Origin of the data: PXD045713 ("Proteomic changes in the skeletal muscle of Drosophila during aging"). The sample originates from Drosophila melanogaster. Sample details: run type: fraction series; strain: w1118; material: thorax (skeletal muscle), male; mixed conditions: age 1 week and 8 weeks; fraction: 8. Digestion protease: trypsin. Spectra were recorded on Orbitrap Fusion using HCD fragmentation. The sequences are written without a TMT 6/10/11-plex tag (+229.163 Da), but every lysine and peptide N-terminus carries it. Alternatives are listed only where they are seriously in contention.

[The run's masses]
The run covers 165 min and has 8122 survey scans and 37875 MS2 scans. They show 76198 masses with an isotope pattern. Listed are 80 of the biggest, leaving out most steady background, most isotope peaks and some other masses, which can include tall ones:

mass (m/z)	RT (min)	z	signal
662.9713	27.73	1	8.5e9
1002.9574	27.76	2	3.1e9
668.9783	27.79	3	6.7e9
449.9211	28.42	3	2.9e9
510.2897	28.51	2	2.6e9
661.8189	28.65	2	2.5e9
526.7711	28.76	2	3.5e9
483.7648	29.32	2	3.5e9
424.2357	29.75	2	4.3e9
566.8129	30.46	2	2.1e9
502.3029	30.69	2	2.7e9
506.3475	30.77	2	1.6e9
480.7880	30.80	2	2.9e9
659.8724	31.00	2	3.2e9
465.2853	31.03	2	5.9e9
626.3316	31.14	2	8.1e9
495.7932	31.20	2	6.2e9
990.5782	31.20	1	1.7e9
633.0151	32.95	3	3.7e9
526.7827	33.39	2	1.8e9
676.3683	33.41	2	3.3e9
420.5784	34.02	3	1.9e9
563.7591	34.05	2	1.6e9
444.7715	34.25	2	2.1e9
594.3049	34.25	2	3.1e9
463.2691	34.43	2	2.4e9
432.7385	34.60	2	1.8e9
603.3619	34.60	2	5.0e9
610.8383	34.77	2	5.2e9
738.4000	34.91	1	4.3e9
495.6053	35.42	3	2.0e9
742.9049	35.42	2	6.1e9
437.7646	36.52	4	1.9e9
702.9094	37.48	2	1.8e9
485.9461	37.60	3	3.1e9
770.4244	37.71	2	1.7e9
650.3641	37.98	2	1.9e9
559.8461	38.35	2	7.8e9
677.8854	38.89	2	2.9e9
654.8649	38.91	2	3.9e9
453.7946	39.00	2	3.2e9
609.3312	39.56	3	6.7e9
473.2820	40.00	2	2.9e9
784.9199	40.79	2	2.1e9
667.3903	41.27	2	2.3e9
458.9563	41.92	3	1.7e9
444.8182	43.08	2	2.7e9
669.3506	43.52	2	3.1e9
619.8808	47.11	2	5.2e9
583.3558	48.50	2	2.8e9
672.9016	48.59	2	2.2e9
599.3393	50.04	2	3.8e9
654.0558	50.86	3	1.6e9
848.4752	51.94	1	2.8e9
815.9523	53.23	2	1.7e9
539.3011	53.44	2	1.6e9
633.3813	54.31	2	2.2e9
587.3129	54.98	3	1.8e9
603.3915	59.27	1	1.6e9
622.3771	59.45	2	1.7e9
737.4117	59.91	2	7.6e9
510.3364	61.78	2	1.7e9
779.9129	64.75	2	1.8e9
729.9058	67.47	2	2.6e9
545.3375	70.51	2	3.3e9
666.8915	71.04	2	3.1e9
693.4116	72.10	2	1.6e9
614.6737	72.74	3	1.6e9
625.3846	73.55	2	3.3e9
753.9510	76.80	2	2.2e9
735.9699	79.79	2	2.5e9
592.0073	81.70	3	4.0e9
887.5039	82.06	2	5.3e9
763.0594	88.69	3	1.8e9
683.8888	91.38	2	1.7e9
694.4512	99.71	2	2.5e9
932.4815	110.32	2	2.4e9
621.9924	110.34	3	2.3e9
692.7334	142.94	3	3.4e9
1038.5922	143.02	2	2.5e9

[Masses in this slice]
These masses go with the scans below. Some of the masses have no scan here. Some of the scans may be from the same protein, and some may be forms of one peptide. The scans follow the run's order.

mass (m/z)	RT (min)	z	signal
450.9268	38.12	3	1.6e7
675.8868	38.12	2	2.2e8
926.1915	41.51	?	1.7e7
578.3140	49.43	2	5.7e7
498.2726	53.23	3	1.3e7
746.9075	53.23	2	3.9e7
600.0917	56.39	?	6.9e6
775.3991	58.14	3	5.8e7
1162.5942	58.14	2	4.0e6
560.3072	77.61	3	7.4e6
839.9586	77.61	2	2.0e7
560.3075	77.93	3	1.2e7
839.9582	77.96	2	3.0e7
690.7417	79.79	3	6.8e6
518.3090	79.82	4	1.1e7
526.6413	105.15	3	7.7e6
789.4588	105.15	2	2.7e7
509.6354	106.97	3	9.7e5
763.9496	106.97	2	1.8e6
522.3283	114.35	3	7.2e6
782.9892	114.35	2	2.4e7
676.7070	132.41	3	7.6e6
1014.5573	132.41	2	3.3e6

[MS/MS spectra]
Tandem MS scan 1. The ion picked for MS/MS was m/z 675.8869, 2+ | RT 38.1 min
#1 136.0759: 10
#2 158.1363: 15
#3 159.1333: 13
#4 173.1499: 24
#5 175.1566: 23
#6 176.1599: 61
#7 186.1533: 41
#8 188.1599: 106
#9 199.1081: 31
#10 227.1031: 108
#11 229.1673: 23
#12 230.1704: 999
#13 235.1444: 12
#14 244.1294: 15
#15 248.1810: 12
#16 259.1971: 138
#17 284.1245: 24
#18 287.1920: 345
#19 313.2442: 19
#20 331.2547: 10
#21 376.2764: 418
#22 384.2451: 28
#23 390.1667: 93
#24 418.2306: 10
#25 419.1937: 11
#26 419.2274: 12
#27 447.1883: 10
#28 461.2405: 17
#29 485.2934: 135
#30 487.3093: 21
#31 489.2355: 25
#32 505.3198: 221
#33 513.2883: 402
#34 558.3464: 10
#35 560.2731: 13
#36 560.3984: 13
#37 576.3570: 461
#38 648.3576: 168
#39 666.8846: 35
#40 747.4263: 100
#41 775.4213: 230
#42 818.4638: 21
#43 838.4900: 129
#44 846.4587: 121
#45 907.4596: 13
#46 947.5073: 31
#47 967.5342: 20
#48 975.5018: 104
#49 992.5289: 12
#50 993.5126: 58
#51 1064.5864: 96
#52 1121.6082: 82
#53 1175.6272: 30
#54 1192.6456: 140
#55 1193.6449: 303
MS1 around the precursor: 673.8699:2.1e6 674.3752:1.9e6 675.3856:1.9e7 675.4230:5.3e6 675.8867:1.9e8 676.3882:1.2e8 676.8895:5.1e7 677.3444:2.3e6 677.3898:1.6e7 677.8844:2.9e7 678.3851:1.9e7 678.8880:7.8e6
Proposed sequence: GPEYVAEK
Estimated confidence: 0.99
Fragment assignments: 136.0759 (Imm-Y) | 199.1081 (internal PE-CO) | 227.1031 (internal PE) | 230.1704 (whole tag) | 259.1971 (a1+) | 287.1920 (b1+) | 376.2764 (y1+) | 384.2451 (b2+) | 390.1667 (internal PEY) | 485.2934 (a3+) | 487.3093 (y2-H2O+) | 489.2355 (internal PEYV) | 505.3198 (y2+) | 513.2883 (b3+) | 558.3464 (y3-H2O+) | 560.2731 (internal PEYVA) | 576.3570 (y3+) | 666.8846 (p-H2O++) | 747.4263 (a5+) | 775.4213 (b5+) | 818.4638 (a6+) | 838.4900 (y5+) | 846.4587 (b6+) | 947.5073 (a7+) | 967.5342 (y6+) | 975.5018 (b7+) | 1064.5864 (y7+)

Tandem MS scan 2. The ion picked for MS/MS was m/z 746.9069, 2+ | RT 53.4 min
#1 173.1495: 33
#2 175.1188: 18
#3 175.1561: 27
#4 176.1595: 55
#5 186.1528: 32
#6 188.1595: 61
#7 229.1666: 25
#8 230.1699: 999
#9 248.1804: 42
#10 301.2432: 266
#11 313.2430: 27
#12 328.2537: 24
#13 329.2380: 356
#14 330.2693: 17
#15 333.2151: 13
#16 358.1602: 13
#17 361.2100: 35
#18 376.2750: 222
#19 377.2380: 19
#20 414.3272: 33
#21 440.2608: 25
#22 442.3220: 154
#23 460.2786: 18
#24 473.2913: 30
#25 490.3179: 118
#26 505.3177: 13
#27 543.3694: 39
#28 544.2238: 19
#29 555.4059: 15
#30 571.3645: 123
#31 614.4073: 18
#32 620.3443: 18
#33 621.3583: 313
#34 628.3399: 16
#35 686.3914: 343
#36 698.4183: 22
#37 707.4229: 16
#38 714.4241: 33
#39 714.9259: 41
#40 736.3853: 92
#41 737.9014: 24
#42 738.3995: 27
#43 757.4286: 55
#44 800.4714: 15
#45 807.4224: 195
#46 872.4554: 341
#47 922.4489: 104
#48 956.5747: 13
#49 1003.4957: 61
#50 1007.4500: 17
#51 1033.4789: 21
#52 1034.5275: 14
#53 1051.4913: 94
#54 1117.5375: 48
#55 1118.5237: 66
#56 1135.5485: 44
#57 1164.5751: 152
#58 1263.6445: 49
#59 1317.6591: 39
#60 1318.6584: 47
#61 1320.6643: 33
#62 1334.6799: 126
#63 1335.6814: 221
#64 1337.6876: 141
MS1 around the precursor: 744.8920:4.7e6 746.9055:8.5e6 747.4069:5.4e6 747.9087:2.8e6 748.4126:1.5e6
Proposed sequence: VLEDADMNK
Estimated confidence: 0.99
Fragment assignments: 230.1699 (whole tag) | 301.2432 (a1+) | 329.2380 (b1+) | 358.1602 (internal LED) | 376.2750 (y1+) | 414.3272 (a2+) | 442.3220 (b2+) | 473.2913 (y2-NH3+) | 490.3179 (y2+) | 543.3694 (a3+) | 571.3645 (b3+) | 621.3583 (y3+) | 686.3914 (b4+) | 736.3853 (y4+) | 737.9014 (p-H2O++) | 738.3995 (p-NH3++) | 757.4286 (b5+) | 807.4224 (y5+) | 872.4554 (b6+) | 922.4489 (y6+) | 1003.4957 (b7+) | 1033.4789 (y7-H2O+) | 1051.4913 (y7+) | 1117.5375 (b8+) | 1164.5751 (y8+)

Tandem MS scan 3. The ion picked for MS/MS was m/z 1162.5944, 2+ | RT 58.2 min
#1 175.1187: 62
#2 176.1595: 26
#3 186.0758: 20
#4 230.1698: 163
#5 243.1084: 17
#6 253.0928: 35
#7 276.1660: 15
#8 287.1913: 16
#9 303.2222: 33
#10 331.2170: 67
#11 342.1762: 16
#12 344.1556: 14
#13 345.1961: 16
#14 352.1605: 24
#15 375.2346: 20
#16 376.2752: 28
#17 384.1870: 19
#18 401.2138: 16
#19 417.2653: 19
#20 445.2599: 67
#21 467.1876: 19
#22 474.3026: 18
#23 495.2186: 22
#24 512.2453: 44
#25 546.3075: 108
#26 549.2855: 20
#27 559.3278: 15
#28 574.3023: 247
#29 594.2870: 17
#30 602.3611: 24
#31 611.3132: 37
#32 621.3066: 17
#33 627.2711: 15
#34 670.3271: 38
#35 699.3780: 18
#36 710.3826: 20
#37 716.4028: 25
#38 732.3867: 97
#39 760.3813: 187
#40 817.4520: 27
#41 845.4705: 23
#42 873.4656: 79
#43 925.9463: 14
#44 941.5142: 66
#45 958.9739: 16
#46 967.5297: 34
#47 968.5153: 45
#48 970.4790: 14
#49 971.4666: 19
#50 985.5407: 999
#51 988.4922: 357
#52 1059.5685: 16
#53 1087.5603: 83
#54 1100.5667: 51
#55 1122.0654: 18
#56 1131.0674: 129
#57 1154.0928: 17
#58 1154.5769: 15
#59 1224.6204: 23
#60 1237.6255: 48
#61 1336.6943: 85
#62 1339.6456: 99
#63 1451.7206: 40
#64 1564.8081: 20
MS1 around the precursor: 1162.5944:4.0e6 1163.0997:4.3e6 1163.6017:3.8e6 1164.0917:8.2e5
Proposed sequence: TNEWIDVHDPATNQVVTR
Estimated confidence: 0.99
Fragment assignments: 175.1187 (y1+) | 230.1698 (whole tag) | 243.1084 (internal NQ) | 253.0928 (internal HD) | 276.1660 (y2+) | 303.2222 (a1+) | 331.2170 (b1+) | 342.1762 (internal NQV) | 344.1556 (internal TNQ) | 352.1605 (internal DVH) | 375.2346 (y3+) | 384.1870 (internal PATN) | 417.2653 (a2+) | 445.2599 (b2+) | 467.1876 (internal DVHD) | 474.3026 (y4+) | 512.2453 (internal PATNQ) | 546.3075 (a3+) | 574.3023 (b3+) | 602.3611 (y5+) | 611.3132 (internal PATNQV) | 670.3271 (b9++) | 699.3780 (y6-NH3+) | 716.4028 (y6+) | 732.3867 (a4+) | 760.3813 (b4+) | 817.4520 (y7+) | 845.4705 (a5+) | 873.4656 (b5+) | 925.9463 (b14++) | 967.5297 (y9-H2O+) | 968.5153 (y9-NH3+) | 970.4790 (b6-H2O+) | 971.4666 (b6-NH3+) | 985.5407 (y9+) | 988.4922 (b6+) | 1059.5685 (a7+) | 1087.5603 (b7+) | 1100.5667 (y10+) | 1224.6204 (b8+) | 1237.6255 (y11+) | 1336.6943 (y12+) | 1339.6456 (b9+) | 1451.7206 (y13+) | 1564.8081 (y14+)

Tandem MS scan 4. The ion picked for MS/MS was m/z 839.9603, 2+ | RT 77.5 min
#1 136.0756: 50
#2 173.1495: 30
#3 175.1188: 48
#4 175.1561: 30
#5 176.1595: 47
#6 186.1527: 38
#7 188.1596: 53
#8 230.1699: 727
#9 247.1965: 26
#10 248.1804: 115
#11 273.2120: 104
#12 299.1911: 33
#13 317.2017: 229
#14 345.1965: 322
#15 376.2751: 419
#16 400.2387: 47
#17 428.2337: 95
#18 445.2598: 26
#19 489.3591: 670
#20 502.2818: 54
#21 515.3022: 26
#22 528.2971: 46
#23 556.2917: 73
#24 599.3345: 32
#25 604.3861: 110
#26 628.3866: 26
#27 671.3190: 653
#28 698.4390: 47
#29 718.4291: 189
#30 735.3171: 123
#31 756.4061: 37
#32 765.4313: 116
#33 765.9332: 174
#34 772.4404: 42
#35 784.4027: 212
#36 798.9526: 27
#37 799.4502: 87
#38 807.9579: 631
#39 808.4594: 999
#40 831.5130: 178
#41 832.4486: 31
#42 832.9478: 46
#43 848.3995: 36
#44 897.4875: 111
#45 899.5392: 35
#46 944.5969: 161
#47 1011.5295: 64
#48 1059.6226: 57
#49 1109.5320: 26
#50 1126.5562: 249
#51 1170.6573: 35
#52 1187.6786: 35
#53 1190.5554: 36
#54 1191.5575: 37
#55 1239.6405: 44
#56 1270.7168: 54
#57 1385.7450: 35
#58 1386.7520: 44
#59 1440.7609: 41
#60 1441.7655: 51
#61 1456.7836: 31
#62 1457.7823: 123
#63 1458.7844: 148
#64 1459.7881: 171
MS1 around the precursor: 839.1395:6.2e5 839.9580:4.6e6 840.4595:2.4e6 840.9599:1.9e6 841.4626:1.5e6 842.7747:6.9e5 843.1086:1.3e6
Proposed sequence: DM(ox)QDILNDLK
Estimated confidence: 0.99
Fragment assignments: 230.1699 (whole tag) | 317.2017 (a1+) | 345.1965 (b1+) | 376.2751 (y1+) | 428.2337 (b2-CH4SO+) | 489.3591 (y2+) | 556.2917 (b3-CH4SO+) | 604.3861 (y3+) | 671.3190 (b4-CH4SO+) | 718.4291 (y4+) | 735.3171 (b4+) | 784.4027 (b5-CH4SO+) | 807.9579 (p-CH4SO++) | 808.4594 (p-CH4SO++ iso1) | 831.5130 (y5+) | 848.3995 (b5+) | 897.4875 (b6-CH4SO+) | 944.5969 (y6+) | 1011.5295 (b7-CH4SO+) | 1059.6226 (y7+) | 1126.5562 (b8-CH4SO+) | 1170.6573 (y8-NH3+) | 1187.6786 (y8+) | 1190.5554 (b8+) | 1191.5575 (b8+ iso1) | 1239.6405 (b9-CH4SO+) | 1270.7168 (y9-CH4SO+)

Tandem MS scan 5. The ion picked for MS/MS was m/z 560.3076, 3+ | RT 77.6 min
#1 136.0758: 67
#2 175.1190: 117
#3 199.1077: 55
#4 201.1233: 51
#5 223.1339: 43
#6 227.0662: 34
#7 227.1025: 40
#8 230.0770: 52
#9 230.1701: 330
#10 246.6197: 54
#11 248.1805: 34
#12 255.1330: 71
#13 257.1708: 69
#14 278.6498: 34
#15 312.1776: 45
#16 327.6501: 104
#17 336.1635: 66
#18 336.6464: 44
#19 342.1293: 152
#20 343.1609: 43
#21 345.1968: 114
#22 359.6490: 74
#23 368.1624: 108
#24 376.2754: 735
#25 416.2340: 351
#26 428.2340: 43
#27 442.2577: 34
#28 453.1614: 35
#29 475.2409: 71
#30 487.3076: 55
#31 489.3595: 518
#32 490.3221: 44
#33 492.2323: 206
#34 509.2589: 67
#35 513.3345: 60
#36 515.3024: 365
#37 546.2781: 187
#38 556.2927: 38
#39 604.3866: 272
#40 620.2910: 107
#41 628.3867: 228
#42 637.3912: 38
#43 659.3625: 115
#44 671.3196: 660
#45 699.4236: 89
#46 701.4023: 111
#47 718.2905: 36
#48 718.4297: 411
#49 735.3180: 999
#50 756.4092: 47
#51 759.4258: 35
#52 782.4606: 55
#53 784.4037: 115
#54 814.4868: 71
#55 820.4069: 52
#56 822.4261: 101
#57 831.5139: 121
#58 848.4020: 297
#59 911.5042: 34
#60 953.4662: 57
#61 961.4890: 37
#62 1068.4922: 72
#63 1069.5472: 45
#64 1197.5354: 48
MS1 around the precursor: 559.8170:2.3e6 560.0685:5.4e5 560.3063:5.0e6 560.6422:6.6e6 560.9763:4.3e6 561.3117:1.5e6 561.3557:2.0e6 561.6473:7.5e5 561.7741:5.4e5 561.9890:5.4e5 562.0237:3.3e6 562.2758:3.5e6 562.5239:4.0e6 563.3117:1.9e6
Same neutral mass as scan 4, at another charge and at about the same time. Recurring here: scan 4's b1+, b4+, b5+, y1+, y2+, y3+, y4+ and y5+.
Proposed sequence: DM(ox)QDILNDLK
Estimated confidence: 0.99
Fragment assignments: 230.0770 (internal ND) | 230.1701 (whole tag) | 343.1609 (internal LND) | 345.1968 (b1+) | 376.2754 (y1+) | 428.2340 (b2-CH4SO+) | 489.3595 (y2+) | 492.2323 (b2+) | 556.2927 (b3-CH4SO+) | 604.3866 (y3+) | 620.2910 (b3+) | 671.3196 (b4-CH4SO+) | 701.4023 (y4-NH3+) | 718.2905 (b4-NH3+) | 718.4297 (y4+) | 735.3180 (b4+) | 784.4037 (b5-CH4SO+) | 814.4868 (y5-NH3+) | 820.4069 (a5+) | 831.5139 (y5+) | 848.4020 (b5+) | 961.4890 (b6+)

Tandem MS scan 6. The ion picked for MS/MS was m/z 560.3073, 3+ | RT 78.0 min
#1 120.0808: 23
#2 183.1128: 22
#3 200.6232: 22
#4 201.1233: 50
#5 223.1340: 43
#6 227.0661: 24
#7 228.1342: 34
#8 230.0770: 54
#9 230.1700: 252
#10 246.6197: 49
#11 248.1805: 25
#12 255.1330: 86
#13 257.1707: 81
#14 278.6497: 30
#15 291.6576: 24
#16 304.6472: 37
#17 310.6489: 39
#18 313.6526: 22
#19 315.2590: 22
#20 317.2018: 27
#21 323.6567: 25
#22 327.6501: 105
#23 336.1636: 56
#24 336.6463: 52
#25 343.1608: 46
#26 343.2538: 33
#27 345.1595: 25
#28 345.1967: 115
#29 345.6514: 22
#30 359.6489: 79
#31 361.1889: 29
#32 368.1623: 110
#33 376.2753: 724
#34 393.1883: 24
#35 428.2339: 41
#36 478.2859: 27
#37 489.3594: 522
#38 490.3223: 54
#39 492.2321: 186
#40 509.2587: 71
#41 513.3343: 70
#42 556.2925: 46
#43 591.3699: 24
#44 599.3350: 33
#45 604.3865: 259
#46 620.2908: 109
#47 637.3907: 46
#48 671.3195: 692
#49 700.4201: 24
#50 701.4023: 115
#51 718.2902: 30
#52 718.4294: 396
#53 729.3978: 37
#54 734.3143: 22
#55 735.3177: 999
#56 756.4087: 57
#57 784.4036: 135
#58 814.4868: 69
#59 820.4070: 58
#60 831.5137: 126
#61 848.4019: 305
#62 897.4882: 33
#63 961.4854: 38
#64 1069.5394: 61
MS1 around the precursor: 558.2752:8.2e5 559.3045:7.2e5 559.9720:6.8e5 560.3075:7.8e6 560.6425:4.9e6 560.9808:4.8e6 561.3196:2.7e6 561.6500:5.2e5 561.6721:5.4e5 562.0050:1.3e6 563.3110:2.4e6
The same precursor as scan 5 and at about the same time. The peaks in common include that scan's b4+, b5+, b6+, y1+, y2+, y3+, y4+ and y5+.
Proposed sequence: DM(ox)QDILNDLK
Estimated confidence: 0.99
Fragment assignments: 228.1342 (internal LN) | 230.0770 (internal ND) | 230.1700 (whole tag) | 317.2018 (a1+) | 343.1608 (internal LND) | 345.1967 (b1+) | 376.2753 (y1+) | 428.2339 (b2-CH4SO+) | 489.3594 (y2+) | 492.2321 (b2+) | 556.2925 (b3-CH4SO+) | 604.3865 (y3+) | 620.2908 (b3+) | 671.3195 (b4-CH4SO+) | 700.4201 (y4-H2O+) | 701.4023 (y4-NH3+) | 718.2902 (b4-NH3+) | 718.4294 (y4+) | 735.3177 (b4+) | 784.4036 (b5-CH4SO+) | 814.4868 (y5-NH3+) | 820.4070 (a5+) | 831.5137 (y5+) | 848.4019 (b5+) | 897.4882 (b6-CH4SO+) | 961.4854 (b6+)

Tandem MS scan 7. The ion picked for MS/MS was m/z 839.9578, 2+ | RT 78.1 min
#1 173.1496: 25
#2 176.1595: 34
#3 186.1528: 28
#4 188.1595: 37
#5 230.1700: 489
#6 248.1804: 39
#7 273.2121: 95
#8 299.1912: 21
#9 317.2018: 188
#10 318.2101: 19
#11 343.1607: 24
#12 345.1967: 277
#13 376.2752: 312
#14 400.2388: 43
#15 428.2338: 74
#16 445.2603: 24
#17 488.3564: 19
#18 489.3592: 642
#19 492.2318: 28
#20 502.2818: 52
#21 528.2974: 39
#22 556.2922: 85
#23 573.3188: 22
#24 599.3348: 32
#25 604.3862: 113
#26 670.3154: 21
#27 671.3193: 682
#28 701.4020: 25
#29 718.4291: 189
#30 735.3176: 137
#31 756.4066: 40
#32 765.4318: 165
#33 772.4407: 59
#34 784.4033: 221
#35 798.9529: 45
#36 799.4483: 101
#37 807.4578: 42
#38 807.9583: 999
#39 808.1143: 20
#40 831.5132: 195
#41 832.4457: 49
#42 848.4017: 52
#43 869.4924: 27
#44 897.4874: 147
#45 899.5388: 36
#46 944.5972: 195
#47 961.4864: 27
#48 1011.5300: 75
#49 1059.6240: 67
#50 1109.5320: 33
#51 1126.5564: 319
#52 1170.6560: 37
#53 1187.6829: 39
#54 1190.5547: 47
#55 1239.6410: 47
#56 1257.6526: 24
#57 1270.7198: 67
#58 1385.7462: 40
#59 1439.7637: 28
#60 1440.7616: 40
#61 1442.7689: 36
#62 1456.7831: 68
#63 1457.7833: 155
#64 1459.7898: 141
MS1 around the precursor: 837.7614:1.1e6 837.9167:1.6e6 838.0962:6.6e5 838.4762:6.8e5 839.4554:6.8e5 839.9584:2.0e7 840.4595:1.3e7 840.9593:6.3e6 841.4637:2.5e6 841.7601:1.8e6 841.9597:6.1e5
Same neutral mass as scan 5, in a different charge state and at about the same time. The peaks in common include scan 5's b4+, b5+, b6+, y1+, y2+, y3+, y4+ and y5+.
Proposed sequence: DM(ox)QDILNDLK
Estimated confidence: 0.99
Fragment assignments: 230.1700 (whole tag) | 317.2018 (a1+) | 343.1607 (internal LND) | 345.1967 (b1+) | 376.2752 (y1+) | 428.2338 (b2-CH4SO+) | 489.3592 (y2+) | 492.2318 (b2+) | 556.2922 (b3-CH4SO+) | 604.3862 (y3+) | 671.3193 (b4-CH4SO+) | 701.4020 (y4-NH3+) | 718.4291 (y4+) | 735.3176 (b4+) | 784.4033 (b5-CH4SO+) | 807.9583 (p-CH4SO++) | 831.5132 (y5+) | 848.4017 (b5+) | 897.4874 (b6-CH4SO+) | 944.5972 (y6+) | 961.4864 (b6+) | 1011.5300 (b7-CH4SO+) | 1059.6240 (y7+) | 1126.5564 (b8-CH4SO+) | 1170.6560 (y8-NH3+) | 1187.6829 (y8+) | 1190.5547 (b8+) | 1239.6410 (b9-CH4SO+) | 1270.7198 (y9-CH4SO+)

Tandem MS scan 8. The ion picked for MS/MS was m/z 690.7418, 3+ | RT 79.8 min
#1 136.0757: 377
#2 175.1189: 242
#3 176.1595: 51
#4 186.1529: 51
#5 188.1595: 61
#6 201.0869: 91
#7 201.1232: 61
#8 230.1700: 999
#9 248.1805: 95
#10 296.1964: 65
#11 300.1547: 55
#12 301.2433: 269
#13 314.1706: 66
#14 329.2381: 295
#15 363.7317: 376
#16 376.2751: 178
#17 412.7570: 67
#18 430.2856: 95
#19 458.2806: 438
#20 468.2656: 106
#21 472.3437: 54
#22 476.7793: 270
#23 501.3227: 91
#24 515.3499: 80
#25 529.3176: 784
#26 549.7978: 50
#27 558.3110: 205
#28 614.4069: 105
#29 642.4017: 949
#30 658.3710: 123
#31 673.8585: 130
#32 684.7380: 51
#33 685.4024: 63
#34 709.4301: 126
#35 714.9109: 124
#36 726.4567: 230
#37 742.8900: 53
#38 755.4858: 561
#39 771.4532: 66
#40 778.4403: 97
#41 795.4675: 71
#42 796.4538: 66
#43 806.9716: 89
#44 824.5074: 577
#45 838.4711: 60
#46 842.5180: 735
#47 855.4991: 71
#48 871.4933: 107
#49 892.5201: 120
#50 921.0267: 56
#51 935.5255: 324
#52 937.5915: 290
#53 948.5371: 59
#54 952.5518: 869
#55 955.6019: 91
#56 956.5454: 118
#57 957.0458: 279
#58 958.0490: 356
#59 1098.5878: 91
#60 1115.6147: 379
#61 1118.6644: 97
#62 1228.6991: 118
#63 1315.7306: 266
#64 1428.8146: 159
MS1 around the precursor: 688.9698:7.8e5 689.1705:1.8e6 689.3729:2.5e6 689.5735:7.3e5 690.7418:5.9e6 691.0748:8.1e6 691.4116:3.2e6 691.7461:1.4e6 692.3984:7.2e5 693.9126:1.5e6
Proposed sequence: VEAILSIYPEGHKR
Estimated confidence: 0.99
Fragment assignments: 136.0757 (Imm-Y) | 175.1189 (y1+) | 201.0869 (internal EA) | 201.1232 (internal LS) | 230.1700 (whole tag) | 301.2433 (a1+) | 314.1706 (internal EAI) | 329.2381 (b1+) | 363.7317 (y4++) | 430.2856 (a2+) | 458.2806 (b2+) | 468.2656 (y6-NH3++) | 476.7793 (y6++) | 501.3227 (a3+) | 515.3499 (y2-NH3+) | 529.3176 (b3+) | 549.7978 (y7-NH3++) | 558.3110 (y7++) | 614.4069 (a4+) | 642.4017 (b4+) | 658.3710 (y9++) | 684.7380 (p-H2O+++) | 709.4301 (y4-NH3+) | 714.9109 (y10++) | 726.4567 (y4+) | 755.4858 (b5+) | 771.4532 (y11++) | 778.4403 (internal PEGHK) | 806.9716 (y12++) | 824.5074 (b6-H2O+) | 838.4711 (y5-NH3+) | 842.5180 (b6+) | 855.4991 (y5+) | 871.4933 (y13++) | 935.5255 (y6-NH3+) | 937.5915 (b7-H2O+) | 952.5518 (y6+) | 955.6019 (b7+) | 1098.5878 (y7-NH3+) | 1115.6147 (y7+) | 1118.6644 (b8+) | 1228.6991 (y8+) | 1315.7306 (y9+) | 1428.8146 (y10+)

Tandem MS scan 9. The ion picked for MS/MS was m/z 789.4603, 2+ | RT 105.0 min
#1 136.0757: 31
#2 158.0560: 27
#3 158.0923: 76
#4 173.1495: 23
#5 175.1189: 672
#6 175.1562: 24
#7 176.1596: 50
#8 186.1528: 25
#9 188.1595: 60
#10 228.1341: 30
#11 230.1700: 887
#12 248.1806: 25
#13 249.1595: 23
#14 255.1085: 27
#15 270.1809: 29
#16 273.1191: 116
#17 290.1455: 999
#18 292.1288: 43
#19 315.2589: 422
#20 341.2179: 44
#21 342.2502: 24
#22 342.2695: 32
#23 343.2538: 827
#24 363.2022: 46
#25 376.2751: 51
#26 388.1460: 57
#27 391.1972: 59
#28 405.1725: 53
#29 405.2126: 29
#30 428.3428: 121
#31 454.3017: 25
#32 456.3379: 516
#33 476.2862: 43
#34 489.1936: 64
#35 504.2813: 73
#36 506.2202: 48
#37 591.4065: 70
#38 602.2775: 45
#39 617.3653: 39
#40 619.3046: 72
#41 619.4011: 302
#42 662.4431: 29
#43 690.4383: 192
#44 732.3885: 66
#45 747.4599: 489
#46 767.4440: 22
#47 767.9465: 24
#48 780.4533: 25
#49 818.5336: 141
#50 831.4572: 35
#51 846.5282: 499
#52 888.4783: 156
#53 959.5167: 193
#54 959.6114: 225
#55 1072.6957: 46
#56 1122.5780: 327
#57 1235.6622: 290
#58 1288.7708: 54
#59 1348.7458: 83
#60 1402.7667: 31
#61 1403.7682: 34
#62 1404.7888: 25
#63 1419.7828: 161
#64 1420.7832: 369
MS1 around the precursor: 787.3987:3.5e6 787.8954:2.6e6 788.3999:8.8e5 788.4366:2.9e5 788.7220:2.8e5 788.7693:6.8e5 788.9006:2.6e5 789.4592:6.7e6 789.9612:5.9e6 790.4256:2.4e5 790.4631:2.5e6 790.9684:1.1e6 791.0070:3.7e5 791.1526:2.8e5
Proposed sequence: LIYAGVILTDDR
Estimated confidence: 0.99
Fragment assignments: 136.0757 (Imm-Y) | 158.0923 (y1-NH3+) | 175.1189 (y1+) | 228.1341 (internal AGV) | 230.1700 (whole tag) | 270.1809 (internal GVI) | 273.1191 (y2-NH3+) | 290.1455 (y2+) | 292.1288 (internal YAG) | 315.2589 (a1+) | 341.2179 (internal AGVI) | 343.2538 (b1+) | 388.1460 (y3-NH3+) | 391.1972 (internal YAGV) | 405.1725 (y3+) | 405.2126 (internal IYAG) | 428.3428 (a2+) | 456.3379 (b2+) | 489.1936 (y4-NH3+) | 506.2202 (y4+) | 591.4065 (a3+) | 602.2775 (y5-NH3+) | 619.3046 (y5+) | 619.4011 (b3+) | 662.4431 (a4+) | 690.4383 (b4+) | 732.3885 (y6+) | 747.4599 (b5+) | 780.4533 (p-H2O++) | 818.5336 (a6+) | 831.4572 (y7+) | 846.5282 (b6+) | 888.4783 (y8+) | 959.5167 (y9+) | 959.6114 (b7+) | 1072.6957 (b8+) | 1122.5780 (y10+) | 1235.6622 (y11+) | 1288.7708 (b10+)

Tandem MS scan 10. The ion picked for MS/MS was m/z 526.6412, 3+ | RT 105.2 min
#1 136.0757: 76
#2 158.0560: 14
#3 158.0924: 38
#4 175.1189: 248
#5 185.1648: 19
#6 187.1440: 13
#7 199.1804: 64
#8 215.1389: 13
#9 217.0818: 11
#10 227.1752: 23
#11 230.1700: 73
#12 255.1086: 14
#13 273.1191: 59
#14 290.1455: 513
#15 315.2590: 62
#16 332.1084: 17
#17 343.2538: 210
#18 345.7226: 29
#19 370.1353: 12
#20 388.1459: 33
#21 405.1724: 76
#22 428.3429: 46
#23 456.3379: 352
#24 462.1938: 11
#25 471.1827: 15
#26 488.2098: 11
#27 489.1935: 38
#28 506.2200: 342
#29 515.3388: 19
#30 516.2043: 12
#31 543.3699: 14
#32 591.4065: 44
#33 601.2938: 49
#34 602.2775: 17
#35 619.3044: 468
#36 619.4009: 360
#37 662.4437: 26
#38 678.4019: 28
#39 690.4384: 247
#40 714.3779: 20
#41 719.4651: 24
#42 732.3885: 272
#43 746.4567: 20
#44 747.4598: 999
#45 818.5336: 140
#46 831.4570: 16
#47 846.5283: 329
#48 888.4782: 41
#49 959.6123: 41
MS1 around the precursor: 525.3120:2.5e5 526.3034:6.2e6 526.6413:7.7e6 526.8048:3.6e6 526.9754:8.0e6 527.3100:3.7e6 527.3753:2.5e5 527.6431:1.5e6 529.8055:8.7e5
Same neutral mass as scan 9, at another charge and at about the same time. The peaks in common include that scan's y1+, y2+, y3+, y4+, y5+, y6+, y7+ and y8+.
Proposed sequence: LIYAGVILTDDR
Estimated confidence: 0.99
Fragment assignments: 136.0757 (Imm-Y) | 158.0924 (y1-NH3+) | 175.1189 (y1+) | 187.1440 (internal LT-CO) | 199.1804 (internal IL-CO) | 215.1389 (internal LT) | 217.0818 (internal TD) | 227.1752 (internal IL) | 230.1700 (whole tag) | 273.1191 (y2-NH3+) | 290.1455 (y2+) | 315.2590 (a1+) | 332.1084 (internal TDD) | 343.2538 (b1+) | 388.1459 (y3-NH3+) | 405.1724 (y3+) | 428.3429 (a2+) | 456.3379 (b2+) | 488.2098 (y4-H2O+) | 489.1935 (y4-NH3+) | 506.2200 (y4+) | 591.4065 (a3+) | 601.2938 (y5-H2O+) | 602.2775 (y5-NH3+) | 619.3044 (y5+) | 619.4009 (b3+) | 662.4437 (a4+) | 690.4384 (b4+) | 714.3779 (y6-H2O+) | 719.4651 (a5+) | 732.3885 (y6+) | 747.4598 (b5+) | 818.5336 (a6+) | 831.4570 (y7+) | 846.5283 (b6+) | 888.4782 (y8+) | 959.6123 (b7+)

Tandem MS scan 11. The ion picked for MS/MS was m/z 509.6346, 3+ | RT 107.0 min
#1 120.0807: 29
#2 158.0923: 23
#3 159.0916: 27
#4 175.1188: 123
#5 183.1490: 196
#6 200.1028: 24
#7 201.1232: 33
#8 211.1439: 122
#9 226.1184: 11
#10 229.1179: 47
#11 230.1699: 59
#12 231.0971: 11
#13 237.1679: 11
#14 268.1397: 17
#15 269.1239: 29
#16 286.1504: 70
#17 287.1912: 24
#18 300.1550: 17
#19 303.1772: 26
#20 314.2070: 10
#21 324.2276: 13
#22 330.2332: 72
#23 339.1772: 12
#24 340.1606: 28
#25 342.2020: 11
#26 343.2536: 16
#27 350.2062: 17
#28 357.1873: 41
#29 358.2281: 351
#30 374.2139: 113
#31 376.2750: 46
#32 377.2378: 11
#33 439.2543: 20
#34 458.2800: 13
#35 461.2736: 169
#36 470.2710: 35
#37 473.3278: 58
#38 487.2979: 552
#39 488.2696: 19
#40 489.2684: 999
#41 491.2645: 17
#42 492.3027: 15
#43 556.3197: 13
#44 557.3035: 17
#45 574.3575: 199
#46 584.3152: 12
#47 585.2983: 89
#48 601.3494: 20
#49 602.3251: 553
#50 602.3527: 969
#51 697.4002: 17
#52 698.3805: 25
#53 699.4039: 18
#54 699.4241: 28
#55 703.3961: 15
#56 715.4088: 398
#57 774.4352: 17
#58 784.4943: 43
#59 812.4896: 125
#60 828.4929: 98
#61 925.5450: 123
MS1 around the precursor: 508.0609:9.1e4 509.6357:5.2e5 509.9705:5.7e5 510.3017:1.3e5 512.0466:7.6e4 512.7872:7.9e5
Proposed sequence: GAMIPLLDLAQR
Estimated confidence: 0.99
Fragment assignments: 158.0923 (y1-NH3+) | 175.1188 (y1+) | 183.1490 (internal IP-CO) | 200.1028 (internal AQ) | 201.1232 (internal LD-CO) | 211.1439 (internal IP) | 229.1179 (internal LD) | 230.1699 (whole tag) | 286.1504 (y2-NH3+) | 287.1912 (b1+) | 300.1550 (internal DLA) | 303.1772 (y2+) | 324.2276 (internal IPL) | 330.2332 (a2+) | 342.2020 (internal LLD) | 357.1873 (y3-NH3+) | 358.2281 (b2+) | 374.2139 (y3+) | 439.2543 (internal PLLD) | 461.2736 (a3+) | 470.2710 (y4-NH3+) | 487.2979 (y4+) | 489.2684 (b3+) | 574.3575 (a4+) | 584.3152 (y5-H2O+) | 585.2983 (y5-NH3+) | 602.3251 (y5+) | 602.3527 (b4+) | 697.4002 (y6-H2O+) | 698.3805 (y6-NH3+) | 699.4039 (b5+) | 715.4088 (y6+) | 784.4943 (a6+) | 812.4896 (b6+) | 828.4929 (y7+) | 925.5450 (y8+)

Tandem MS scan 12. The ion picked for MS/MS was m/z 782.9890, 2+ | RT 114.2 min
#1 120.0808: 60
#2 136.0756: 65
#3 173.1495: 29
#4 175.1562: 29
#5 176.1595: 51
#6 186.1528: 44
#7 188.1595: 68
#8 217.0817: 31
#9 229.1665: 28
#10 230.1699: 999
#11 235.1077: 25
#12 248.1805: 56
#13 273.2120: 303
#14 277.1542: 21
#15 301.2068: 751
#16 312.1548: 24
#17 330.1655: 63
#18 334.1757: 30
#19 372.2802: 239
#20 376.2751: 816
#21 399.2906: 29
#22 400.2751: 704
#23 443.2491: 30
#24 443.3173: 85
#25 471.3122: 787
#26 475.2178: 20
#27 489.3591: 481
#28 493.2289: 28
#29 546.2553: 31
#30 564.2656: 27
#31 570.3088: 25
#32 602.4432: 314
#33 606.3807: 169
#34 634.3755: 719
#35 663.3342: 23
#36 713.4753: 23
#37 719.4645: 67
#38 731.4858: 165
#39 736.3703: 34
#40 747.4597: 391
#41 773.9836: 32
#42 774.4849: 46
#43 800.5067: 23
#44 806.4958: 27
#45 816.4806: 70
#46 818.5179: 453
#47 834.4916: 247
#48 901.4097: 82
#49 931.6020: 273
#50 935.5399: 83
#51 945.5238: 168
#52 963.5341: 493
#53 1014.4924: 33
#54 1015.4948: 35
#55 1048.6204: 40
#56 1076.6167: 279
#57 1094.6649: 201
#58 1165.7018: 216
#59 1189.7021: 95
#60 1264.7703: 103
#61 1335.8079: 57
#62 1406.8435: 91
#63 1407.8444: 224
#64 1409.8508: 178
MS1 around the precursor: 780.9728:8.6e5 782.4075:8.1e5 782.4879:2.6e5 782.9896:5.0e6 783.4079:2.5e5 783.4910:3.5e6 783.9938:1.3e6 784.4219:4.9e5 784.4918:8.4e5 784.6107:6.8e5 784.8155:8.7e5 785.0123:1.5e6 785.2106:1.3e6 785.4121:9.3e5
Proposed sequence: AVAYLSEIIK
Estimated confidence: 0.99
Fragment assignments: 136.0756 (Imm-Y) | 217.0817 (internal SE) | 230.1699 (whole tag) | 235.1077 (internal AY) | 273.2120 (a1+) | 277.1542 (internal YL) | 301.2068 (b1+) | 312.1548 (internal LSE-H2O) | 330.1655 (internal LSE) | 334.1757 (internal VAY) | 372.2802 (a2+) | 376.2751 (y1+) | 400.2751 (b2+) | 443.2491 (internal LSEI) | 443.3173 (a3+) | 471.3122 (b3+) | 489.3591 (y2+) | 493.2289 (internal YLSE) | 602.4432 (y3+) | 606.3807 (a4+) | 634.3755 (b4+) | 713.4753 (y4-H2O+) | 719.4645 (a5+) | 731.4858 (y4+) | 747.4597 (b5+) | 773.9836 (p-H2O++) | 774.4849 (p-H2O++ iso1) | 800.5067 (y5-H2O+) | 806.4958 (a6+) | 816.4806 (b6-H2O+) | 818.5179 (y5+) | 834.4916 (b6+) | 931.6020 (y6+) | 935.5399 (a7+) | 945.5238 (b7-H2O+) | 963.5341 (b7+) | 1048.6204 (a8+) | 1076.6167 (b8+) | 1094.6649 (y7+) | 1165.7018 (y8+) | 1189.7021 (b9+) | 1264.7703 (y9+)

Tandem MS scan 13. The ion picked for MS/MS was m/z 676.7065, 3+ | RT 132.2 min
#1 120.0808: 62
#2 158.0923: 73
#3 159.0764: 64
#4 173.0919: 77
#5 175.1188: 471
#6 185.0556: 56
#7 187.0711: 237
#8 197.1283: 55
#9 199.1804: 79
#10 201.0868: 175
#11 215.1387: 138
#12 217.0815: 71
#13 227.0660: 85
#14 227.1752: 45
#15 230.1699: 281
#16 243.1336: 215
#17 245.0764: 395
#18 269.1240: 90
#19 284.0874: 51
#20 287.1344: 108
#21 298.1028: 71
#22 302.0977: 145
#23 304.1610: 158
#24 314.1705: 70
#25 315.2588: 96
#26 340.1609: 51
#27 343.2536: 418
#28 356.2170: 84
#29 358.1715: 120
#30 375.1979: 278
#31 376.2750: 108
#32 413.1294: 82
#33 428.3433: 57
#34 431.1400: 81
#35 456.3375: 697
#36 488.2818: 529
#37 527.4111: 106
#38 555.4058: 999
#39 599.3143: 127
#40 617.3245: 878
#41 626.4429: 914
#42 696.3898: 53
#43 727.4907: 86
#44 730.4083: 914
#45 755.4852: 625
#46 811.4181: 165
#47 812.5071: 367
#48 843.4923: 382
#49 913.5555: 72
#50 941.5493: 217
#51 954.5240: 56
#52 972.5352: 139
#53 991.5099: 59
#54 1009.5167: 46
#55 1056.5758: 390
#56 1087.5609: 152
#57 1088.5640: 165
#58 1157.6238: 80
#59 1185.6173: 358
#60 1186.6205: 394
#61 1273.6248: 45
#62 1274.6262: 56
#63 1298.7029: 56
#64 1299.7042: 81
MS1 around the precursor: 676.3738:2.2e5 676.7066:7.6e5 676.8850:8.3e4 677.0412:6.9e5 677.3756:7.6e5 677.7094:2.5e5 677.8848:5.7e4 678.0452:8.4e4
Proposed sequence: LLVAEGEDELIELAER
Estimated confidence: 0.99
Fragment assignments: 158.0923 (y1-NH3+) | 159.0764 (internal EG-CO) | 173.0919 (internal AE-CO) | 175.1188 (y1+) | 187.0711 (internal EG) | 199.1804 (internal LI-CO) | 201.0868 (internal AE) | 215.1387 (internal EL-CO) | 217.0815 (internal ED-CO) | 227.0660 (internal ED-H2O) | 227.1752 (internal LI) | 230.1699 (whole tag) | 243.1336 (internal EL) | 245.0764 (internal ED) | 284.0874 (internal GED-H2O) | 287.1344 (y2-NH3+) | 302.0977 (internal GED) | 304.1610 (y2+) | 314.1705 (internal ELA) | 315.2588 (a1+) | 343.2536 (b1+) | 356.2170 (internal ELI) | 358.1715 (y3-NH3+) | 375.1979 (y3+) | 428.3433 (a2+) | 431.1400 (internal EGED) | 456.3375 (b2+) | 488.2818 (y4+) | 527.4111 (a3+) | 555.4058 (b3+) | 599.3143 (y5-H2O+) | 617.3245 (y5+) | 626.4429 (b4+) | 727.4907 (a5+) | 730.4083 (y6+) | 755.4852 (b5+) | 812.5071 (b6+) | 843.4923 (y7+) | 913.5555 (a7+) | 941.5493 (b7+) | 954.5240 (y8-H2O+) | 972.5352 (y8+) | 1056.5758 (b8+) | 1087.5609 (y9+) | 1088.5640 (y9+ iso1) | 1157.6238 (a9+) | 1185.6173 (b9+) | 1186.6205 (b9+ iso1) | 1273.6248 (y11+) | 1274.6262 (y11+ iso1) | 1298.7029 (b10+) | 1299.7042 (b10+ iso1)

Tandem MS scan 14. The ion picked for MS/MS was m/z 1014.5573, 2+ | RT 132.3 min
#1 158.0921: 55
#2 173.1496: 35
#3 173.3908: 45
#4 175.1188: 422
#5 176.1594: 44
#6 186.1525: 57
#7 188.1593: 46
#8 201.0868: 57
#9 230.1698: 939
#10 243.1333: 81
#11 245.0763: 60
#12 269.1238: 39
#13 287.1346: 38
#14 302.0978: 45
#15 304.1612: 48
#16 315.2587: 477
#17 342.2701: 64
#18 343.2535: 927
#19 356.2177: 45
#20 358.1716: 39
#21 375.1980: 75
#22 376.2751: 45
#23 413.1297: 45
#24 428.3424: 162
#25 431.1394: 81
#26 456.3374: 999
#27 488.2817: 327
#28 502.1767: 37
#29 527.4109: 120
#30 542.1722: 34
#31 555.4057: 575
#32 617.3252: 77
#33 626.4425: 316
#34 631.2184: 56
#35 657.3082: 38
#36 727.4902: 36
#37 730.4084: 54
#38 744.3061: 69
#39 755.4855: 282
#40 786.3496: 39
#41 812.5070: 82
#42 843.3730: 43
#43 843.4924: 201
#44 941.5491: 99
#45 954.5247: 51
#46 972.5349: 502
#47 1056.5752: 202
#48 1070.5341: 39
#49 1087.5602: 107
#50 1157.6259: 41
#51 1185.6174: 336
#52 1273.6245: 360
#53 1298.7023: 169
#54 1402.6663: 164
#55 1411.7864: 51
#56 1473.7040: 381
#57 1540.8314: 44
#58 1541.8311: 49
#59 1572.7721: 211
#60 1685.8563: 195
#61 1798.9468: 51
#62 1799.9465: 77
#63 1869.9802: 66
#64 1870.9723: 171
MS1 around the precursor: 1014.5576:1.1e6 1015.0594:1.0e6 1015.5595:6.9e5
Same neutral mass as scan 13, at another charge and at about the same time. The peaks in common include that scan's y3+, y4+, y5+, y6+, y7+, y8+, y9+ and y11+.
Proposed sequence: LLVAEGEDELIELAER
Estimated confidence: 0.99
Fragment assignments: 158.0921 (y1-NH3+) | 175.1188 (y1+) | 201.0868 (internal AE) | 230.1698 (whole tag) | 243.1333 (internal EL) | 245.0763 (internal ED) | 287.1346 (y2-NH3+) | 302.0978 (internal GED) | 304.1612 (y2+) | 315.2587 (a1+) | 343.2535 (b1+) | 356.2177 (internal ELI) | 358.1716 (y3-NH3+) | 375.1980 (y3+) | 428.3424 (a2+) | 431.1394 (internal EGED) | 456.3374 (b2+) | 488.2817 (y4+) | 527.4109 (a3+) | 555.4057 (b3+) | 617.3252 (y5+) | 626.4425 (b4+) | 727.4902 (a5+) | 730.4084 (y6+) | 755.4855 (b5+) | 812.5070 (b6+) | 843.4924 (y7+) | 941.5491 (b7+) | 954.5247 (y8-H2O+) | 972.5349 (y8+) | 1056.5752 (b8+) | 1070.5341 (y9-NH3+) | 1087.5602 (y9+) | 1157.6259 (a9+) | 1185.6174 (b9+) | 1273.6245 (y11+) | 1298.7023 (b10+) | 1402.6663 (y12+) | 1411.7864 (b11+) | 1473.7040 (y13+) | 1540.8314 (b12+) | 1541.8311 (b12+ iso1) | 1572.7721 (y14+) | 1685.8563 (y15+)

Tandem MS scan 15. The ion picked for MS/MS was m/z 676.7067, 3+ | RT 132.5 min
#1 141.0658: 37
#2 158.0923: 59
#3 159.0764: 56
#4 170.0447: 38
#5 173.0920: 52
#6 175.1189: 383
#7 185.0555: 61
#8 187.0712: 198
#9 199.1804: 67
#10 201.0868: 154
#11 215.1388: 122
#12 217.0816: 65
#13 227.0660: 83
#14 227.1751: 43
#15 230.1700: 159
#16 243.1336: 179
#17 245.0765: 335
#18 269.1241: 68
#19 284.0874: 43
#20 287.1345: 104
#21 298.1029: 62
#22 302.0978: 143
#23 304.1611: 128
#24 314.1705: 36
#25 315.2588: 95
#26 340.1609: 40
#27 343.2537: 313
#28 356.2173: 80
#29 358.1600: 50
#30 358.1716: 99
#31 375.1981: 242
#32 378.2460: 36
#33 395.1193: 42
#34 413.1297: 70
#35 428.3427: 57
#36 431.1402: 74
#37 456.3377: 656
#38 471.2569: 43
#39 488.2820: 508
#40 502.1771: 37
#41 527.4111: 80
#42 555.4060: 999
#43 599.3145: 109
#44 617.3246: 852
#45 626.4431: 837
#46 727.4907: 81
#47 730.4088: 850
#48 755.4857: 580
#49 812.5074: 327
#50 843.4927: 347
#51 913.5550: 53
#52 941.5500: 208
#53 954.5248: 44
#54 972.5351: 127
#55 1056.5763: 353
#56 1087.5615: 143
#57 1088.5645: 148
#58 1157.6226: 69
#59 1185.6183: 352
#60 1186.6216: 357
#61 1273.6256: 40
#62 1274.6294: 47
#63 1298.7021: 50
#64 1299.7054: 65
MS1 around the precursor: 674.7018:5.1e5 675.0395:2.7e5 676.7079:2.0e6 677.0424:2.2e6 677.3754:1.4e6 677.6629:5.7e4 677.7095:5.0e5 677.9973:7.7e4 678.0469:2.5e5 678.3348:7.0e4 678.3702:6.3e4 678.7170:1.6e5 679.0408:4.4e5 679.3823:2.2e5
Same precursor as scan 13 and at about the same time. The peaks in common include scan 13's y3+, y4+, y5+, y6+, y7+, y8+, y9+ and y11+.
Proposed sequence: LLVAEGEDELIELAER
Estimated confidence: 0.99
Fragment assignments: 158.0923 (y1-NH3+) | 159.0764 (internal EG-CO) | 173.0920 (internal AE-CO) | 175.1189 (y1+) | 187.0712 (internal EG) | 199.1804 (internal LI-CO) | 201.0868 (internal AE) | 215.1388 (internal EL-CO) | 217.0816 (internal ED-CO) | 227.0660 (internal ED-H2O) | 227.1751 (internal LI) | 230.1700 (whole tag) | 243.1336 (internal EL) | 245.0765 (internal ED) | 284.0874 (internal GED-H2O) | 287.1345 (y2-NH3+) | 302.0978 (internal GED) | 304.1611 (y2+) | 314.1705 (internal ELA) | 315.2588 (a1+) | 343.2537 (b1+) | 356.2173 (internal ELI) | 358.1600 (internal DEL) | 358.1716 (y3-NH3+) | 375.1981 (y3+) | 428.3427 (a2+) | 431.1402 (internal EGED) | 456.3377 (b2+) | 471.2569 (y4-NH3+) | 488.2820 (y4+) | 527.4111 (a3+) | 555.4060 (b3+) | 599.3145 (y5-H2O+) | 617.3246 (y5+) | 626.4431 (b4+) | 727.4907 (a5+) | 730.4088 (y6+) | 755.4857 (b5+) | 812.5074 (b6+) | 843.4927 (y7+) | 913.5550 (a7+) | 941.5500 (b7+) | 954.5248 (y8-H2O+) | 972.5351 (y8+) | 1056.5763 (b8+) | 1087.5615 (y9+) | 1088.5645 (y9+ iso1) | 1157.6226 (a9+) | 1185.6183 (b9+) | 1186.6216 (b9+ iso1) | 1273.6256 (y11+) | 1274.6294 (y11+ iso1) | 1298.7021 (b10+) | 1299.7054 (b10+ iso1)

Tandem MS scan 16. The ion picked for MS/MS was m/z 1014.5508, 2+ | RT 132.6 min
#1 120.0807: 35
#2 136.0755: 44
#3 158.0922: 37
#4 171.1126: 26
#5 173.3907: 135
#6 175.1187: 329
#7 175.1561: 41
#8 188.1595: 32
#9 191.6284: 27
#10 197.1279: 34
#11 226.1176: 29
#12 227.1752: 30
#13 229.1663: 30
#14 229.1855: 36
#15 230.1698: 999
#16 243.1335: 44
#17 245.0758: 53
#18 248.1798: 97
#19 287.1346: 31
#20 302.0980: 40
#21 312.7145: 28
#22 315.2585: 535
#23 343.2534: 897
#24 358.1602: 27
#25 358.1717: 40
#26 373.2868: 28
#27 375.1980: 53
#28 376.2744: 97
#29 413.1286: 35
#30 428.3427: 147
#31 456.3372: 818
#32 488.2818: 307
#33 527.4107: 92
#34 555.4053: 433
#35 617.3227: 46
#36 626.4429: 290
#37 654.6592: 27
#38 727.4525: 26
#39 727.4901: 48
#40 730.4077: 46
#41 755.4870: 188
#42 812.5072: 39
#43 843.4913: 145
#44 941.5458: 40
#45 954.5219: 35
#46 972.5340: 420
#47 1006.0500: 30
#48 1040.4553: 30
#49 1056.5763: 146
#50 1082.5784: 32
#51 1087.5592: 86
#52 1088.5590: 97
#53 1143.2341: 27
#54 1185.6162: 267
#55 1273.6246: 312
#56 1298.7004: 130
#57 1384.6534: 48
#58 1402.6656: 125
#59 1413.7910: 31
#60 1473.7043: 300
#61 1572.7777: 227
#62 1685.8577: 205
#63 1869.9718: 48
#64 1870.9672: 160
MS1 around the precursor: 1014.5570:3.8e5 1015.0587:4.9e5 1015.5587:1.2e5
Same neutral mass as scan 13, in a different charge state and at about the same time. The peaks in common include scan 13's y3+, y4+, y5+, y6+, y7+, y8+, y9+ and y11+.
Proposed sequence: LLVAEGEDELIELAER
Estimated confidence: 0.90
Fragment assignments: 158.0922 (y1-NH3+) | 171.1126 (internal VA) | 175.1187 (y1+) | 227.1752 (internal LI) | 230.1698 (whole tag) | 243.1335 (internal EL) | 245.0758 (internal ED) | 287.1346 (y2-NH3+) | 302.0980 (internal GED) | 315.2585 (a1+) | 343.2534 (b1+) | 358.1602 (internal DEL) | 358.1717 (y3-NH3+) | 375.1980 (y3+) | 428.3427 (a2+) | 456.3372 (b2+) | 488.2818 (y4+) | 527.4107 (a3+) | 555.4053 (b3+) | 617.3227 (y5+) | 626.4429 (b4+) | 727.4901 (a5+) | 730.4077 (y6+) | 755.4870 (b5+) | 812.5072 (b6+) | 843.4913 (y7+) | 941.5458 (b7+) | 954.5219 (y8-H2O+) | 972.5340 (y8+) | 1006.0500 (p-NH3++) | 1056.5763 (b8+) | 1087.5592 (y9+) | 1088.5590 (y9+ iso1) | 1185.6162 (b9+) | 1273.6246 (y11+) | 1298.7004 (b10+) | 1384.6534 (y12-H2O+) | 1402.6656 (y12+) | 1473.7043 (y13+) | 1572.7777 (y14+) | 1685.8577 (y15+)

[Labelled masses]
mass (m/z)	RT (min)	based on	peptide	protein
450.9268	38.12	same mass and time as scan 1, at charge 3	GPEYVAEK	Rad23
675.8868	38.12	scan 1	GPEYVAEK	Rad23
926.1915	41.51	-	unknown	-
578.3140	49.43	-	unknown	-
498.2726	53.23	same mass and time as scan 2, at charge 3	VLEDADMNK	Hsc70-3
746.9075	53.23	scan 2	VLEDADMNK	Hsc70-3
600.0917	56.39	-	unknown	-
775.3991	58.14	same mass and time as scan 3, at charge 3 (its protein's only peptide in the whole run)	TNEWIDVHDPATNQVVTR	CG17896 (rests on one peptide)
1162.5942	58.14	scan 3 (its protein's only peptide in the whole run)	TNEWIDVHDPATNQVVTR	CG17896 (rests on one peptide)
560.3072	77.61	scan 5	DM(ox)QDILNDLK	ND-24
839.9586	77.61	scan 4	DM(ox)QDILNDLK	ND-24
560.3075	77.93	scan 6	DM(ox)QDILNDLK	ND-24
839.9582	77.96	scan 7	DM(ox)QDILNDLK	ND-24
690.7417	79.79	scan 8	VEAILSIYPEGHKR	ND-24
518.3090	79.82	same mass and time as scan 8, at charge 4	VEAILSIYPEGHKR	ND-24
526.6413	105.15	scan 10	LIYAGVILTDDR	Rad23
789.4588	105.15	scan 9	LIYAGVILTDDR	Rad23
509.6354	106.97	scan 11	GAMIPLLDLAQR	ND-24
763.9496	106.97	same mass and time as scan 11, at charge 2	GAMIPLLDLAQR	ND-24
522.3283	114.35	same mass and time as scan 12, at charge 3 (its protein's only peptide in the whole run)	AVAYLSEIIK	Dp1 (rests on one peptide)
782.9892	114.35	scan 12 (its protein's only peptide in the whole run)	AVAYLSEIIK	Dp1 (rests on one peptide)
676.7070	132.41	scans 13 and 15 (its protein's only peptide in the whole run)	LLVAEGEDELIELAER	Mipp2 (rests on one peptide)
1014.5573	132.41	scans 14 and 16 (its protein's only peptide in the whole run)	LLVAEGEDELIELAER	Mipp2 (rests on one peptide)

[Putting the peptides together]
- Scans 1, 9 and 10: 2 peptides of UV excision repair protein RAD23 (Rad23, Q9XZE0). These scans cover residues 35-42 and 45-56 of its 414 residues.
- Scans 4, 5, 6, 7, 8 and 11: 3 peptides of GH08937p (ND-24, Q7JYN2). These scans cover residues 83-108 and 220-229 of its 269 residues.